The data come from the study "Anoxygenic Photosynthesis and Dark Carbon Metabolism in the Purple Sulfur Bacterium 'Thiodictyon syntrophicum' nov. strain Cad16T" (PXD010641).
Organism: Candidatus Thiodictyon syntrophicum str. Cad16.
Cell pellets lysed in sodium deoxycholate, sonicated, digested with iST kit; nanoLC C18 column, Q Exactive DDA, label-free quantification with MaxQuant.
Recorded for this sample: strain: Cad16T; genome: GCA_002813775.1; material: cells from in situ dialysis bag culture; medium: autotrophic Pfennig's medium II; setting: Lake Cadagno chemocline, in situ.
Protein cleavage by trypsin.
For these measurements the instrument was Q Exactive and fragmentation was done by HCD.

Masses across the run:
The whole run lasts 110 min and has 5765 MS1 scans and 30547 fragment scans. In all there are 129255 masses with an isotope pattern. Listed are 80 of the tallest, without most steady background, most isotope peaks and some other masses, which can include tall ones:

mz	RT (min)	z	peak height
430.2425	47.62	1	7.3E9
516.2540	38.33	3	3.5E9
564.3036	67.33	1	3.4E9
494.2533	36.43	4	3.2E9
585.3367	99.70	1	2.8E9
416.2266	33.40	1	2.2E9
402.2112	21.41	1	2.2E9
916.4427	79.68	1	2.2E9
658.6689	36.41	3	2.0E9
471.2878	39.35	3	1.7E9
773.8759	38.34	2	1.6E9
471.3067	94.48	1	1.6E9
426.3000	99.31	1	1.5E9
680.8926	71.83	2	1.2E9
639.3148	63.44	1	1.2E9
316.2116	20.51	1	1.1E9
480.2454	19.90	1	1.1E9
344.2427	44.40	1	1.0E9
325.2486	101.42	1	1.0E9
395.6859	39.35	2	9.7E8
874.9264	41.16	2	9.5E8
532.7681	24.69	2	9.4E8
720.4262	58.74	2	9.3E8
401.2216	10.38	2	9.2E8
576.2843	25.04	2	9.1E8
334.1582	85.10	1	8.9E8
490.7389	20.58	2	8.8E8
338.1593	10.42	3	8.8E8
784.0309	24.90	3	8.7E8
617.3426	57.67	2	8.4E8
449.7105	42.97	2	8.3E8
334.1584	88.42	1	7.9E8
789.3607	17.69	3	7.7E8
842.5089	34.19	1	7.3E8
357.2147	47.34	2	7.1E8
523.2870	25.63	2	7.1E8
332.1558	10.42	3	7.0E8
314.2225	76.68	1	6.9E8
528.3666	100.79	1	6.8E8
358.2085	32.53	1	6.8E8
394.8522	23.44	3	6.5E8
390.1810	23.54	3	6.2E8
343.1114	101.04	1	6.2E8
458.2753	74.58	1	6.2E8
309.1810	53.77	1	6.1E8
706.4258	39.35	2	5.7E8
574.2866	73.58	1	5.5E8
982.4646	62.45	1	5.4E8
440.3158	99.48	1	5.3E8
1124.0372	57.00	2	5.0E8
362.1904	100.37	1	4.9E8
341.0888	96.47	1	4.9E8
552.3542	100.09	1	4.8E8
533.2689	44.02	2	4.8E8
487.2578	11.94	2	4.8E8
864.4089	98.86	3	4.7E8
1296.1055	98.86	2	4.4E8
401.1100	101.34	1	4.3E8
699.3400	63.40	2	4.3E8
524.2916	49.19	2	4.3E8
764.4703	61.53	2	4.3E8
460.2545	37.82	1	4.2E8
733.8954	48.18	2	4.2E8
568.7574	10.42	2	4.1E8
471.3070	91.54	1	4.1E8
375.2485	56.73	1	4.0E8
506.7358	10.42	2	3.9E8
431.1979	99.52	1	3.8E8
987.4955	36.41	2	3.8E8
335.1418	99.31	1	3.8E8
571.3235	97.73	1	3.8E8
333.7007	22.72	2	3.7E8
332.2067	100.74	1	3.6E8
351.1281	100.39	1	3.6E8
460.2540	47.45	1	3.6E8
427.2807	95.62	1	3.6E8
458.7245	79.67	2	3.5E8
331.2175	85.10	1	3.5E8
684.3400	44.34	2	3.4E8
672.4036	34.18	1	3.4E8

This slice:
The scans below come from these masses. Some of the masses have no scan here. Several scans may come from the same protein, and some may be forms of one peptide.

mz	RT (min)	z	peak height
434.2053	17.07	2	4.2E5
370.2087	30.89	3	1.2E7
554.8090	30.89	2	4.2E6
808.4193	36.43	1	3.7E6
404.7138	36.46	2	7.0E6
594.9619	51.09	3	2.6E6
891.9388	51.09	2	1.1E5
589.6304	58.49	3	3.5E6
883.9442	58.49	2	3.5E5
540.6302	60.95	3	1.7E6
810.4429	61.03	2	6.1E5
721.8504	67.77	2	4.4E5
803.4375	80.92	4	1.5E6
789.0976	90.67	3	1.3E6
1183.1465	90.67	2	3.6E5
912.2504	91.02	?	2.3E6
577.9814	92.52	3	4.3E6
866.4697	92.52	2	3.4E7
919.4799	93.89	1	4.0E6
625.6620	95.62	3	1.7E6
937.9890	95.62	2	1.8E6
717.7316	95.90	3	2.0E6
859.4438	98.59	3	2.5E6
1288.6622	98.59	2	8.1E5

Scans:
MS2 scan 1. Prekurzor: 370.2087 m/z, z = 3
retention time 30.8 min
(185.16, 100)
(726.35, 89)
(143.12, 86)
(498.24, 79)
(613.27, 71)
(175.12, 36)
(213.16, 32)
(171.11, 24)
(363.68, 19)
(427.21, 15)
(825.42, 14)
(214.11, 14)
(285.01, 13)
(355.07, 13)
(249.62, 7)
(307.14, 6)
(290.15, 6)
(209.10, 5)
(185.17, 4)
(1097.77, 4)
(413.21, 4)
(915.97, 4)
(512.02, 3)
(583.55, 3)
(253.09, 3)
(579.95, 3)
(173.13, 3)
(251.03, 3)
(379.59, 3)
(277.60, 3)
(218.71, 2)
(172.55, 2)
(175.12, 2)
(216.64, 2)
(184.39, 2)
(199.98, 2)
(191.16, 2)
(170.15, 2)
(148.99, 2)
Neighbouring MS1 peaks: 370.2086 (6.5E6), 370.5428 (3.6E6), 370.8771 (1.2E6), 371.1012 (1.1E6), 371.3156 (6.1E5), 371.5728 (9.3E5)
First choice: AVIVLDAHDR (prob. 0.99)
Fragment annotation:
143.12: a2
171.11: b2
175.12: y1
185.16: int. VI-CO
209.10: int. AH
213.16: int. VI
214.11: y3 2+
249.62: y4 2+
253.09: int. HD
290.15: y2
307.14: y5 2+
363.68: y6 2+
413.21: y7 2+
427.21: y3
498.24: y4
613.27: y5
726.35: y6
825.42: y7

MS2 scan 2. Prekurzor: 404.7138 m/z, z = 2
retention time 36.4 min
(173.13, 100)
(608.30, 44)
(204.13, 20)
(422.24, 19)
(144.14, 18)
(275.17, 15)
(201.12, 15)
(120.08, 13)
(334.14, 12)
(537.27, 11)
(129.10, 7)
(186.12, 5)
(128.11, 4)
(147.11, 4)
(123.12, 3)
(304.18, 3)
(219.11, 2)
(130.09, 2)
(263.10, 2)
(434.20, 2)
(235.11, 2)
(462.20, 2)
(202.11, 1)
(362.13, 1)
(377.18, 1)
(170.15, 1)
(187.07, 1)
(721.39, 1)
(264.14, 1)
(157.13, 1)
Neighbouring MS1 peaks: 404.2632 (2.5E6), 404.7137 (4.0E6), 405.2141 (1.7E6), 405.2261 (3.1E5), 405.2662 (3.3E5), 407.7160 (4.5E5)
First choice: SLADFAGK (prob. 0.99)
Fragment annotation:
120.08: imm(F)
129.10: y1-H2O
130.09: y1-NH3
147.11: y1
173.13: a2
186.12: y2-H2O
187.07: int. AD
201.12: b2
204.13: y2
219.11: int. FA
235.11: int. DF-CO
263.10: int. DF
275.17: y3
334.14: int. ADF
422.24: y4
537.27: y5
608.30: y6
721.39: y7

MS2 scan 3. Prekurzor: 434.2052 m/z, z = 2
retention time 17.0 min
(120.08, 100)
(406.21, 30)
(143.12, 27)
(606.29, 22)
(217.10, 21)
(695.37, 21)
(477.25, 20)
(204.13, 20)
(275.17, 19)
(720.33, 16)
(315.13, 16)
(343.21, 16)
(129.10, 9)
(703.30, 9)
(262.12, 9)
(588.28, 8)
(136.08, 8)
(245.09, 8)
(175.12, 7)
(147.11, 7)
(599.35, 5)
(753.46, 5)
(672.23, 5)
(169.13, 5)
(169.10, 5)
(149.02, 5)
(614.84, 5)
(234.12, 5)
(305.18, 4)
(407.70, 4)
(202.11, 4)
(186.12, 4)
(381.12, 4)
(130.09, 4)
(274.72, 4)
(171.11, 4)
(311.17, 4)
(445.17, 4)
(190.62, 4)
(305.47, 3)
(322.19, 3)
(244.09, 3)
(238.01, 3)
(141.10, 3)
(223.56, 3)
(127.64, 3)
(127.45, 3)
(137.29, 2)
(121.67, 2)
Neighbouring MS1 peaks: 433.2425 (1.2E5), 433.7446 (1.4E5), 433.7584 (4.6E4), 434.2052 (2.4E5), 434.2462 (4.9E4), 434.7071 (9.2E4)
First choice: FNEAMAGK (prob. 0.99)
Fragment annotation:
120.08: imm(F)
129.10: y1-H2O
130.09: y1-NH3
147.11: y1
186.12: y2-H2O
204.13: y2
234.12: a2
244.09: int. NE
245.09: b2-NH3
262.12: b2
275.17: y3
315.13: int. NEA
406.21: y4
445.17: b4-NH3
477.25: y5
588.28: y6-H2O
606.29: y6
703.30: y7-NH3
720.33: y7

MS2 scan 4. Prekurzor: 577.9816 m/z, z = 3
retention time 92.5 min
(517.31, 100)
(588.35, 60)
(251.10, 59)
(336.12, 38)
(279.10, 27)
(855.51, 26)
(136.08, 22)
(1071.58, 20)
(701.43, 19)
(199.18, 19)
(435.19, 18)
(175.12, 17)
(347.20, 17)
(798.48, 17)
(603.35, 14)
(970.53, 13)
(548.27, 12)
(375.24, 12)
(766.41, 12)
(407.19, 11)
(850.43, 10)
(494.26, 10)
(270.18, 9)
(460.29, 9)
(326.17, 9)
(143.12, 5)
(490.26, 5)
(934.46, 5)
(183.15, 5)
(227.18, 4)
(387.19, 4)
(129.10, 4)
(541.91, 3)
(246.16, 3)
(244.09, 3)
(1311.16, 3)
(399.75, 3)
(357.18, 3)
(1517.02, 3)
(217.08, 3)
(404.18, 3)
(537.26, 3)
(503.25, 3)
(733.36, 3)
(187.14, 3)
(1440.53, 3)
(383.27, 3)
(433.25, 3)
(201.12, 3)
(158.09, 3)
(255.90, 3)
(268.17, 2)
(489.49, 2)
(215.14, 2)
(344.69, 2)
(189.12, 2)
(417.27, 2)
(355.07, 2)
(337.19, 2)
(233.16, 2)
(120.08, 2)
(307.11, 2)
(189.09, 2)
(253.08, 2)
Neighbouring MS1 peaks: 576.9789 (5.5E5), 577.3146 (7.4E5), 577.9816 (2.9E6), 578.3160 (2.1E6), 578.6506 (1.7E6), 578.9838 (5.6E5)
First choice: DYGVLITDGPLAGITAR (prob. 0.99)
Fragment annotation:
136.08: imm(Y)
158.09: y1-NH3
175.12: y1
187.14: int. IT-CO
189.09: int. TD-CO
199.18: int. LI-CO
215.14: int. IT
217.08: int. TD
227.18: int. LI
246.16: y2
251.10: a2
268.17: int. GPL
270.18: int. GVL
279.10: b2
336.12: b3
347.20: y3
383.27: int. GVLI
387.19: int. ITDG
399.75: y8 2+
407.19: a4
433.25: int. YGVL
435.19: b4
460.29: y4
517.31: y5
548.27: b5
588.35: y6
701.43: y7
798.48: y8
855.51: y9
934.46: b9
970.53: y10
1071.58: y11

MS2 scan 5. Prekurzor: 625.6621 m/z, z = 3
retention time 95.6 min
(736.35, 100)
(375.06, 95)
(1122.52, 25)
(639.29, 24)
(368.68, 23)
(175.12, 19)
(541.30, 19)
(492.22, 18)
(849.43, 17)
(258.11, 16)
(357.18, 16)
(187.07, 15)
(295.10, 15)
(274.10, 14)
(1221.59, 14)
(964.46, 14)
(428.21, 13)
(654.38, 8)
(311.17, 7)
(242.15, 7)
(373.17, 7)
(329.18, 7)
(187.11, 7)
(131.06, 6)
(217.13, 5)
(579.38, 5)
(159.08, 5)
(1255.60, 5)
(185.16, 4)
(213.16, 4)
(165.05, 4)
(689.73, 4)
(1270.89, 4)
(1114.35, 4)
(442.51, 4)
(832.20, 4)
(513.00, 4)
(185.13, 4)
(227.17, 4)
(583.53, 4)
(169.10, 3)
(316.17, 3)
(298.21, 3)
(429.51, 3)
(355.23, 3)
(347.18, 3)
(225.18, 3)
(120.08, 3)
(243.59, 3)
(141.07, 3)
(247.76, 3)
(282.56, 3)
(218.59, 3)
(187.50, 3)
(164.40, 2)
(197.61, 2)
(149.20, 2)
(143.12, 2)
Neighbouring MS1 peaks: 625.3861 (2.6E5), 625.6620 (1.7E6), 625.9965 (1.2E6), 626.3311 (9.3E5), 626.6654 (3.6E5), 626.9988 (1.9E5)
First choice: ADAVALIVSADLPFAMDR (prob. 0.99)
Fragment annotation:
120.08: imm(F)
159.08: a2
169.10: int. VS-H2O
175.12: y1
185.13: int. AL
185.16: int. IV-CO
187.07: b2
187.11: int. VS
213.16: int. IV
227.17: int. LI
242.15: int. AVA
258.11: b3
274.10: int. SAD
298.21: int. ALI
316.17: int. PFA
329.18: a4
355.23: int. AVAL
357.18: b4
368.68: y6 2+
373.17: int. VSAD
428.21: b5
492.22: y4
541.30: b6
639.29: y5
654.38: b7
736.35: y6
849.43: y7
964.46: y8
1122.52: y10
1221.59: y11

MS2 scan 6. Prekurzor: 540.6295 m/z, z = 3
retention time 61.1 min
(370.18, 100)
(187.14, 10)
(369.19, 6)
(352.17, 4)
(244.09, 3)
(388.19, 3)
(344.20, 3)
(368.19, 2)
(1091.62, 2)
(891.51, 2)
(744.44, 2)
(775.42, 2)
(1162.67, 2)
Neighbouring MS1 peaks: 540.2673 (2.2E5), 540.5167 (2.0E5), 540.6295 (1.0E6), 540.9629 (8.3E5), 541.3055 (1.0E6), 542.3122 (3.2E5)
First choice: TLDQASLFNEVVRK (prob. 0.90)
Fragment annotation:
187.14: a2
744.44: y6
891.51: y7
1091.62: y9
1162.67: y10

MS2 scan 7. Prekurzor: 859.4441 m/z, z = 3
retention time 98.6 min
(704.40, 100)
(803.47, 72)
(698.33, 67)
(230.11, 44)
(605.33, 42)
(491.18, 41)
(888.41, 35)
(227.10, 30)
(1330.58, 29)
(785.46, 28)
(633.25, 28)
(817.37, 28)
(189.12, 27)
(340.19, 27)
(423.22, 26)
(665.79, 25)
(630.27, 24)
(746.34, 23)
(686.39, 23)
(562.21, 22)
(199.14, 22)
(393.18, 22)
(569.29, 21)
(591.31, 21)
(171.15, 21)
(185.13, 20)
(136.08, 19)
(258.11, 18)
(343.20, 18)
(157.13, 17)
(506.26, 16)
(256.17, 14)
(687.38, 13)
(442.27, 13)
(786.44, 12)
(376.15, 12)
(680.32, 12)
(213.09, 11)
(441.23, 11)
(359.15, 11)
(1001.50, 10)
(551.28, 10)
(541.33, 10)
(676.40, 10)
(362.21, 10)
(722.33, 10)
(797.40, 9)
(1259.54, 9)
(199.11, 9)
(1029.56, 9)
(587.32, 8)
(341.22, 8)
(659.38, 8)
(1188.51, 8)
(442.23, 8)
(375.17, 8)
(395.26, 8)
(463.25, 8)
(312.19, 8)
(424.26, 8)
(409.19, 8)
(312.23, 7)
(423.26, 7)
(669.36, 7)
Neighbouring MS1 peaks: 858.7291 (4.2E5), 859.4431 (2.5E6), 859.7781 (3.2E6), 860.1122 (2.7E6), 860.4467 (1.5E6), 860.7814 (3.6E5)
First choice: VVYTQLVPEITQEPDYDAALAALG (prob. 0.90)
Fragment annotation:
136.08: imm(Y)
171.15: a2
189.12: y2
199.14: b2
256.17: int. AAL
258.11: int. DAA
340.19: int. PEI
341.22: int. QLV
343.20: int. TQL
359.15: int. TQE
362.21: b3
375.17: int. YTQ-H2O
376.15: int. PDY
393.18: int. YTQ
441.23: int. PEIT
442.27: int. TQLV
463.25: b4
491.18: int. PDYD
506.26: int. YTQL
562.21: int. PDYDA
569.29: int. PEITQ
591.31: b5
633.25: int. PDYDAA
676.40: a6
686.39: b6-H2O
698.33: int. PEITQE
704.40: b6
785.46: b7-H2O
786.44: b7-NH3
803.47: b7
1029.56: b9

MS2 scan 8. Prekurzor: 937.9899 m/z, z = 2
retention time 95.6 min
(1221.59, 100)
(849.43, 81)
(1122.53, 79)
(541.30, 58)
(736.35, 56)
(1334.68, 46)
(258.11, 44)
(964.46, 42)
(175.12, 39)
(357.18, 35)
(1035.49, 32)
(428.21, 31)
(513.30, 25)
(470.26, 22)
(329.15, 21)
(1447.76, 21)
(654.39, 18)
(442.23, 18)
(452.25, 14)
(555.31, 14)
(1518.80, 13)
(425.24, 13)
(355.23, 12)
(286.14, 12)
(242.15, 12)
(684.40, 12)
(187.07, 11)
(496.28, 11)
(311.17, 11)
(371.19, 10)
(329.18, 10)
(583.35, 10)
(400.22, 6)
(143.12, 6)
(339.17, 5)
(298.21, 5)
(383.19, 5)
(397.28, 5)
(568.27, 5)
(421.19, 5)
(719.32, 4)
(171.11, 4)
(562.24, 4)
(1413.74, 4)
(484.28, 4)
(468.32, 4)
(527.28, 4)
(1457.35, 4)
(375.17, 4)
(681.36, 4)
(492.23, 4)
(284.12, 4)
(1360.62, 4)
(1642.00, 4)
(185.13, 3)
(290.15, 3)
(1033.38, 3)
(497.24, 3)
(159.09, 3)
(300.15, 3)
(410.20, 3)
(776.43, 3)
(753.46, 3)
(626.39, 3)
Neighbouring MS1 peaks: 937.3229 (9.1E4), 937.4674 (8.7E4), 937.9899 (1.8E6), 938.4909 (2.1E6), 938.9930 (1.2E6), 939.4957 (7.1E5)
Same neutral mass as scan 5, in a different charge state and at about the same time. The peaks in common include that scan's b7, y1, y4, y6, y7, y8, y10 and y11.
First choice: ADAVALIVSADLPFAMDR (prob. 0.99)
Fragment annotation:
143.12: int. AV-CO
171.11: int. AV
175.12: y1
185.13: int. AL
187.07: b2
242.15: int. AVA
258.11: b3
286.14: int. DAV
290.15: y2
298.21: int. ALI
300.15: int. ADL
329.18: a4
339.17: b4-H2O
355.23: int. AVAL
357.18: b4
397.28: int. VALI
400.22: a5
410.20: b5-H2O
421.19: y3
428.21: b5
492.23: y4
513.30: a6
541.30: b6
562.24: int. PFAMD
626.39: a7
654.39: b7
719.32: y6-NH3
736.35: y6
753.46: b8
849.43: y7
964.46: y8
1035.49: y9
1122.53: y10
1221.59: y11
1334.68: y12
1447.76: y13
1518.80: y14

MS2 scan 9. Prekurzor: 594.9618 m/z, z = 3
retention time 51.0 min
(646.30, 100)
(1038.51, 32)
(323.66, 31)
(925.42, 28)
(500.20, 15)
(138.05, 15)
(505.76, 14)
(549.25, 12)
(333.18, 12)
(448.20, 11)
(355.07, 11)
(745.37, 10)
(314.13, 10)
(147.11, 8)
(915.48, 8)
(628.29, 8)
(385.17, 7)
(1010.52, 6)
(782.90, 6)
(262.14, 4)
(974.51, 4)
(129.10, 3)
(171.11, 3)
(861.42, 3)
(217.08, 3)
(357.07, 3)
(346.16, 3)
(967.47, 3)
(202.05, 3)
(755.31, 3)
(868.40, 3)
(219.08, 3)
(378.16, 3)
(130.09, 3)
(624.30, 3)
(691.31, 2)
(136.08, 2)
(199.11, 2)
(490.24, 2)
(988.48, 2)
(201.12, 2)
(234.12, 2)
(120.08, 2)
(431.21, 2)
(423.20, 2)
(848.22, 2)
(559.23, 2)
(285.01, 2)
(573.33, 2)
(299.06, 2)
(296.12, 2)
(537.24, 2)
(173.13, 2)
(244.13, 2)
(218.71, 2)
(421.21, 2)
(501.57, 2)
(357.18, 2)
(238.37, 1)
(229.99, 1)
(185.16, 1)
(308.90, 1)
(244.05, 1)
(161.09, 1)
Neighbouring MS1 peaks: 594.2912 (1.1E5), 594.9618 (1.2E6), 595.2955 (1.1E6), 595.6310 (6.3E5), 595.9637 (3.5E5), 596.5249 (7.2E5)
First choice: AM(+15.99)NGLHDLGLVPTDADK (prob. 0.99)
Fragment annotation:
129.10: y1-H2O
130.09: y1-NH3
147.11: y1
171.11: int. GL
199.11: int. PT
217.08: int. TD
219.08: b2
244.13: y2-H2O
262.14: y2
296.12: int. PTD-H2O
314.13: int. PTD
323.66: y6 2+
333.18: y3
378.16: b7 2+
385.17: int. PTDA
423.20: int. GLHD
448.20: y4
500.20: int. PTDAD
549.25: y5
628.29: y6-H2O
646.30: y6
691.31: b7-CH4SO
745.37: y7
755.31: b7
782.90: y15 2+
861.42: b9-CH4SO
868.40: b8
915.48: y9
925.42: b9
974.51: b10-CH4SO
1038.51: b10

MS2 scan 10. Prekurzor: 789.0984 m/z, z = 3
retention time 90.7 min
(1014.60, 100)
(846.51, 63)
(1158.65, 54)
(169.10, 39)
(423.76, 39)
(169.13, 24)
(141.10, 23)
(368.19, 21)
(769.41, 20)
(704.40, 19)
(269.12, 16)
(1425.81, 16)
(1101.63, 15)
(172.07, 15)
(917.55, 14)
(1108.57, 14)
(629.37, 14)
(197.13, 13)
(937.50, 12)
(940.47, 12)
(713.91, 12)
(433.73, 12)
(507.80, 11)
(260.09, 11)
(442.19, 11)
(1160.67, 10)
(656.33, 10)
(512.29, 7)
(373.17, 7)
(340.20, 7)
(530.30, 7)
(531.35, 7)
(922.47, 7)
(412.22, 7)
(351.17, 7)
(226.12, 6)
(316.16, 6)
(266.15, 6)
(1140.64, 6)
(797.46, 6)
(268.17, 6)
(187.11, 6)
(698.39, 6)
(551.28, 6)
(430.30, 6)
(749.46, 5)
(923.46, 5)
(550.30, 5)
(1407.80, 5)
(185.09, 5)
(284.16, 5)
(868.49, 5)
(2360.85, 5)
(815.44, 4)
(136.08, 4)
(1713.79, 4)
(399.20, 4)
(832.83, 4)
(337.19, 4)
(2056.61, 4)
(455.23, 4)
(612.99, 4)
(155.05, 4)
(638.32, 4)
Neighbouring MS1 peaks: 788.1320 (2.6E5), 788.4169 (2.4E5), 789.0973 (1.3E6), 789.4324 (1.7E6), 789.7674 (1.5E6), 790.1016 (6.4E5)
First choice: GNPVSLSGDLPAVGSPAPAFTLVAK (prob. 0.99)
Fragment annotation:
141.10: int. PA-CO
155.05: b2-NH3
169.10: int. PA
169.13: int. PV-CO
172.07: b2
185.09: int. SP
187.11: int. VS
197.13: int. PV
260.09: int. SGD
266.15: int. PAP
268.17: int. PAV
269.12: b3
284.16: int. PVS
316.16: int. PAF
337.19: int. PAPA
340.20: a4
351.17: b4-NH3
368.19: b4
373.17: int. LSGD
412.22: int. PAVGS
423.76: y8 2+
430.30: y4
455.23: b5
507.80: y10 2+
530.30: int. PAFTL
531.35: y5
550.30: b6-H2O
551.28: b6-NH3
629.37: y13 2+
638.32: b7-NH3
704.40: y15-H2O 2+
749.46: y7
846.51: y8
917.55: y9
922.47: b10-H2O
923.46: b10-NH3
940.47: b10
1014.60: y10
1101.63: y11
1108.57: b12
1140.64: y12-H2O
1158.65: y12
1407.80: y15-H2O
1425.81: y15

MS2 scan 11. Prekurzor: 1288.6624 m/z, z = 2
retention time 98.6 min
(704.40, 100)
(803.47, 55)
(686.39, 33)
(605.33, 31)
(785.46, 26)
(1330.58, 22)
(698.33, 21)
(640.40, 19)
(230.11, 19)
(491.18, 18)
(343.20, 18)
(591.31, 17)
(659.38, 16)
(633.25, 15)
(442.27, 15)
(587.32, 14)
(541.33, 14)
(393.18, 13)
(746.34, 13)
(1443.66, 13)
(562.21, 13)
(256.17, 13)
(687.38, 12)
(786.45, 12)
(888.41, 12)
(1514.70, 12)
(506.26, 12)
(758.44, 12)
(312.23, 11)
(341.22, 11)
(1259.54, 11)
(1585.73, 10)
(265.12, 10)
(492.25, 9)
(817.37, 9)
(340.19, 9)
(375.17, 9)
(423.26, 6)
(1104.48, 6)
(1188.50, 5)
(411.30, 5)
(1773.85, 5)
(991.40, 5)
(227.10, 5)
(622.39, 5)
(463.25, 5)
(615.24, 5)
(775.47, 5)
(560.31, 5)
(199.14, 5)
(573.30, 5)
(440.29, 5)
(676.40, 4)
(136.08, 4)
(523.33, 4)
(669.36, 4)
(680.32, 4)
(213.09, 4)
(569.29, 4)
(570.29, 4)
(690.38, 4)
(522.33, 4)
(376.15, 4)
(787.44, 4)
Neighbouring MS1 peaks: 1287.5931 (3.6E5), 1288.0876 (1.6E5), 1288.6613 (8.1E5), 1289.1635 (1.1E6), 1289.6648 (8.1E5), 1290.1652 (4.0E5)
Same neutral mass as scan 7, at another charge and at about the same time. Shared peaks include that scan's b2, b4, b5, b6 and b7.
First choice: VVYTQLVPEITQEPDYDAALAALG (prob. 0.60); anything else (prob. 0.40)
Fragment annotation:
136.08: imm(Y)
199.14: b2
256.17: int. AAL
340.19: int. PEI
341.22: int. QLV
343.20: int. TQL
375.17: int. YTQ-H2O
376.15: int. PDY
393.18: int. YTQ
442.27: int. TQLV
463.25: b4
491.18: int. PDYD
492.25: int. VYTQ
506.26: int. YTQL
562.21: int. PDYDA
569.29: int. PEITQ
573.30: b5-H2O
591.31: b5
633.25: int. PDYDAA
676.40: a6
686.39: b6-H2O
698.33: int. PEITQE
704.40: b6
775.47: a7
785.46: b7-H2O
803.47: b7
1773.85: y17

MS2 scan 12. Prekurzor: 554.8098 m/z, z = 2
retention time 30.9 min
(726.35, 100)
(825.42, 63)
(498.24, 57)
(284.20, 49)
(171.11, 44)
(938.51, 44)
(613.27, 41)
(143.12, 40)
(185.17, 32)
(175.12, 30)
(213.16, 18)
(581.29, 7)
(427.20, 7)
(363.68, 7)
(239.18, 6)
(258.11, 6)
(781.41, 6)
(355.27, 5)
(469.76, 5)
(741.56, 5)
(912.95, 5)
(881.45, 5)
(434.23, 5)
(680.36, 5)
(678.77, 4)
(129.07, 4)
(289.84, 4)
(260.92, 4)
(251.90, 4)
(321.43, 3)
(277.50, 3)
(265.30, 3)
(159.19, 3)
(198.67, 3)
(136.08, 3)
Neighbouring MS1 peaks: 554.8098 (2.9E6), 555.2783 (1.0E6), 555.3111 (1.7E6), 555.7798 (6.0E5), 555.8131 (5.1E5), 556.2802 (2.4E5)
The same neutral mass as scan 1, at another charge and at about the same time. Shared peaks include scan 1's b2, y1, y3, y4, y5, y6, y6 2+ and y7.
First choice: AVIVLDAHDR (prob. 0.99)
Fragment annotation:
143.12: a2
171.11: b2
175.12: y1
185.17: int. VI-CO
213.16: int. VI
284.20: b3
363.68: y6 2+
427.20: y3
469.76: y8 2+
498.24: y4
613.27: y5
726.35: y6
825.42: y7
938.51: y8
Probably mixed in: AGEATVFTEGK/2 at m/z 555.28, with b2 129.07, b3 258.11, y4 434.23, y5 581.29, y6 680.36, y7 781.41

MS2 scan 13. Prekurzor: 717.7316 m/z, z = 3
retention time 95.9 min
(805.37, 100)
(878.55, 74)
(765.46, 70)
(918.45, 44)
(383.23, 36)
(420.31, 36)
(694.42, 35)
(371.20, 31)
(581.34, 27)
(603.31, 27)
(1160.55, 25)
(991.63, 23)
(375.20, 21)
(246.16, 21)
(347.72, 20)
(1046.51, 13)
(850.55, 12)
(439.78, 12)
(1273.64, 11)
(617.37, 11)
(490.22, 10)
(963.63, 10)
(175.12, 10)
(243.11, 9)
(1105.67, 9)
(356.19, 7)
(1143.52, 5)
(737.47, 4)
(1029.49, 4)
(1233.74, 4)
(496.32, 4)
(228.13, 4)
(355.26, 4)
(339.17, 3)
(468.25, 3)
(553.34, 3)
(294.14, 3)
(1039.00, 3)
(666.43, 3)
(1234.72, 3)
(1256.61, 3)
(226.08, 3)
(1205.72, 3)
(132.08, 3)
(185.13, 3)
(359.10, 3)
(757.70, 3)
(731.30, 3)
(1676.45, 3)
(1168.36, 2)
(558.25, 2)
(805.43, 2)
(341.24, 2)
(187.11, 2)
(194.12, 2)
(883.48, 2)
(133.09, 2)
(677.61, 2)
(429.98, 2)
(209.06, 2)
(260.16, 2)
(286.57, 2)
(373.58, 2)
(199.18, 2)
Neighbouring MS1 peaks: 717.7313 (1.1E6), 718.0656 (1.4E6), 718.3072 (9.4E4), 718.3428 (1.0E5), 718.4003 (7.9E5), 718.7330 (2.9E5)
First choice: RVDPIIALLNQISDLDEAR (prob. 0.99)
Fragment annotation:
175.12: y1
185.13: int. IA
228.13: int. LN
243.11: int. NQ
246.16: y2
347.72: b6 2+
356.19: int. LNQ
371.20: b3
375.20: y3
383.23: b7 2+
439.78: b8 2+
468.25: b4
490.22: y4
496.32: b9 2+
553.34: b10 2+
581.34: b5
603.31: y5
617.37: b11 2+
666.43: a6
694.42: b6
737.47: a7
765.46: b7
805.37: y7
850.55: a8
878.55: b8
918.45: y8
963.63: a9
991.63: b9
1029.49: y9-NH3
1046.51: y9
1105.67: b10
1143.52: y10-NH3
1160.55: y10
1233.74: b11
1256.61: y11-NH3
1273.64: y11

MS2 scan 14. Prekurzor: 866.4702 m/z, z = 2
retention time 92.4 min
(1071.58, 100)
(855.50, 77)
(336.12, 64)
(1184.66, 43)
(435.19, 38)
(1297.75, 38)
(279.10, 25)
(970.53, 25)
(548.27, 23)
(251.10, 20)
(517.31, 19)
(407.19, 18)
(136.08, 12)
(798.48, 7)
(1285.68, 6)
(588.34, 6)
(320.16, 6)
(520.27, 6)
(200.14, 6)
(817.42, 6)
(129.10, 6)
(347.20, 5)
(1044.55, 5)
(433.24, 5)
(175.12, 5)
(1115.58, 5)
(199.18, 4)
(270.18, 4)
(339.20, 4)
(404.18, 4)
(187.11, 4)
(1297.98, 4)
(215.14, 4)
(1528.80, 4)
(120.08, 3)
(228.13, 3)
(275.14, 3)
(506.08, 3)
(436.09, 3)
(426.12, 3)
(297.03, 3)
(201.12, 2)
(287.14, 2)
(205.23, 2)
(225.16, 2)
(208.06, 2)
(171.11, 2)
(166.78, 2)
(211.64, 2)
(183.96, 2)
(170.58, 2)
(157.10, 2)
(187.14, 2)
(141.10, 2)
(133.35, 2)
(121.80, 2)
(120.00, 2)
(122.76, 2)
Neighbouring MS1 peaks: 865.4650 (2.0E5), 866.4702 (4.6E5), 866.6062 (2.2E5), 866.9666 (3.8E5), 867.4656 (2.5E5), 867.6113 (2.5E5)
Same neutral mass as scan 4, at another charge and at about the same time. Recurring here: scan 4's y1, y3, y5, y6, y8, y9, y10 and y11.
First choice: DYGVLITDGPLAGITAR (prob. 0.99)
Fragment annotation:
129.10: int. GV-CO
136.08: imm(Y)
157.10: int. GV
171.11: int. GI
175.12: y1
187.14: int. IT-CO
215.14: int. IT
251.10: a2
270.18: int. GVL
279.10: b2
320.16: int. YGV
336.12: b3
339.20: int. GPLA
347.20: y3
407.19: a4
433.24: int. YGVL
435.19: b4
517.31: y5
520.27: a5
548.27: b5
588.34: y6
798.48: y8
855.50: y9
970.53: y10
1071.58: y11
1184.66: y12
1297.75: y13

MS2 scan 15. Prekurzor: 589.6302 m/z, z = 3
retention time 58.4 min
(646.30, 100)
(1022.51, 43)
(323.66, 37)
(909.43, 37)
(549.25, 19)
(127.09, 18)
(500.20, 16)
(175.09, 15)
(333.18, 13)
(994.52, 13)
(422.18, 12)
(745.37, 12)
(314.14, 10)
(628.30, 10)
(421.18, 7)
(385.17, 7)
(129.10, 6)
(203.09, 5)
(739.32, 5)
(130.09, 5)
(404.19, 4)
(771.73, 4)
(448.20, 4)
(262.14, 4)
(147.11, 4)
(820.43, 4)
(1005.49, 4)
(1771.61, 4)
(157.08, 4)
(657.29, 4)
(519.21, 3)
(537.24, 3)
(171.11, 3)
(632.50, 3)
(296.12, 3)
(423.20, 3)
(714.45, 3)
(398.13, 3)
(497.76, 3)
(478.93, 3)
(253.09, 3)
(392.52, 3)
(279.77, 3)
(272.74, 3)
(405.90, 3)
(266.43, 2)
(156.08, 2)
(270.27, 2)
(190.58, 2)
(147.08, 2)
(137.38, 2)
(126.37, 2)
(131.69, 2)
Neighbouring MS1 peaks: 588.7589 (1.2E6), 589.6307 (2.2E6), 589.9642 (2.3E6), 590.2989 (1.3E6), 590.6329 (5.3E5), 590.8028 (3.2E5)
Relative to scan 9, this peptide measures about 15.99 Da lighter. Shared peaks include scan 9's y1, y2, y3, y4, y5, y6, y6 2+ and y7. Shifted by that mass: that scan's b2 to 203.09, b7 to 739.32, b9 to 909.43, b10 to 1022.51.
First choice: AMNGLHDLGLVPTDADK (prob. 0.99)
Fragment annotation:
129.10: y1-H2O
130.09: y1-NH3
147.11: y1
171.11: int. GL
175.09: a2
203.09: b2
253.09: int. HD
262.14: y2
296.12: int. PTD-H2O
314.14: int. PTD
323.66: y6 2+
333.18: y3
385.17: int. PTDA
423.20: int. GLHD
448.20: y4
500.20: int. PTDAD
549.25: y5
628.30: y6-H2O
646.30: y6
739.32: b7
745.37: y7
909.43: b9
994.52: a10
1005.49: b10-NH3
1022.51: b10

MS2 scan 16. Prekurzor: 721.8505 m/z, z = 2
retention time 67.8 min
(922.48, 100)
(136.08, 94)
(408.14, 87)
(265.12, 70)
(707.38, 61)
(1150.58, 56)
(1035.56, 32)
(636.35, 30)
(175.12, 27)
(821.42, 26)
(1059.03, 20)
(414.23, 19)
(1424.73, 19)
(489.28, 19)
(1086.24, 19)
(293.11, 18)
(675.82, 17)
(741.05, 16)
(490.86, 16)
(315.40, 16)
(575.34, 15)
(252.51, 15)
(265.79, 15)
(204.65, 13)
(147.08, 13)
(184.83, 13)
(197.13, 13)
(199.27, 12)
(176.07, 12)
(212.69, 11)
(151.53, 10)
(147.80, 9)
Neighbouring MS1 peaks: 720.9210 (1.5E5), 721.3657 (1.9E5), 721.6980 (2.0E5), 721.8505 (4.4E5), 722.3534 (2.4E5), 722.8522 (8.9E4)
First choice: YEDITNAFNSIR (prob. 0.99)
Fragment annotation:
136.08: imm(Y)
175.12: y1
265.12: a2
293.11: b2
408.14: b3
489.28: y4
636.35: y5
707.38: y6
821.42: y7
922.48: y8
1035.56: y9
1150.58: y10

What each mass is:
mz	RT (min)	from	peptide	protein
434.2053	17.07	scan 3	FNEAMAGK	tpx
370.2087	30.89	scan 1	AVIVLDAHDR	tpx
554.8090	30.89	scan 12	AVIVLDAHDR	tpx
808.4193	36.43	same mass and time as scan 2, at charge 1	SLADFAGK	tpx
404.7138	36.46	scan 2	SLADFAGK	tpx
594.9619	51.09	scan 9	AM(+15.99)NGLHDLGLVPTDADK	Cell surface protein (A0A2K8UIC0)
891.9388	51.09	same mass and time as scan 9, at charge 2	AM(+15.99)NGLHDLGLVPTDADK	Cell surface protein (A0A2K8UIC0)
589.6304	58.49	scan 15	AMNGLHDLGLVPTDADK	Cell surface protein (A0A2K8UIC0)
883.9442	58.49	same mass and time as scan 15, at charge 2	AMNGLHDLGLVPTDADK	Cell surface protein (A0A2K8UIC0)
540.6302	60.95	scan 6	TLDQASLFNEVVRK	Cell surface protein (A0A2K8UIC0)
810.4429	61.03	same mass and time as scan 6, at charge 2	TLDQASLFNEVVRK	Cell surface protein (A0A2K8UIC0)
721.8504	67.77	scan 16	YEDITNAFNSIR	Cell surface protein (A0A2K8UIC0)
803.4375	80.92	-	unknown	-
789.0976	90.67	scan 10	GNPVSLSGDLPAVGSPAPAFTLVAK	tpx
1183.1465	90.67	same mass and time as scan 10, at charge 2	GNPVSLSGDLPAVGSPAPAFTLVAK	tpx
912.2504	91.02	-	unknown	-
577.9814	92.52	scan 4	DYGVLITDGPLAGITAR	tpx
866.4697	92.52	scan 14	DYGVLITDGPLAGITAR	tpx
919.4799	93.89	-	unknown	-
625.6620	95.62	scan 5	ADAVALIVSADLPFAMDR	tpx
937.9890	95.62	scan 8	ADAVALIVSADLPFAMDR	tpx
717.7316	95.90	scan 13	RVDPIIALLNQISDLDEAR	Cell surface protein (A0A2K8UIC0)
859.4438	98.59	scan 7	VVYTQLVPEITQEPDYDAALAALG	tpx
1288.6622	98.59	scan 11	VVYTQLVPEITQEPDYDAALAALG (uncertain)	tpx, if the peptide is right

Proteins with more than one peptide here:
- Scans 1, 2, 3, 4, 5, 7, 8, 10, 12 and 14: 7 peptides of Thiol peroxidase (tpx, A0A2K8UCP4, Candidatus Thiodictyon). These scans cover residues 8-32, 38-45, 67-92 and 116-166 of its 166 residues. Scan 11 may belong here too.
- Scans 6, 9, 13, 15 and 16: 4 peptides of Cell surface protein (THSYN_22190, A0A2K8UIC0, Candidatus Thiodictyon). These scans cover residues 7-42, 49-62 and 73-84 of its 391 residues.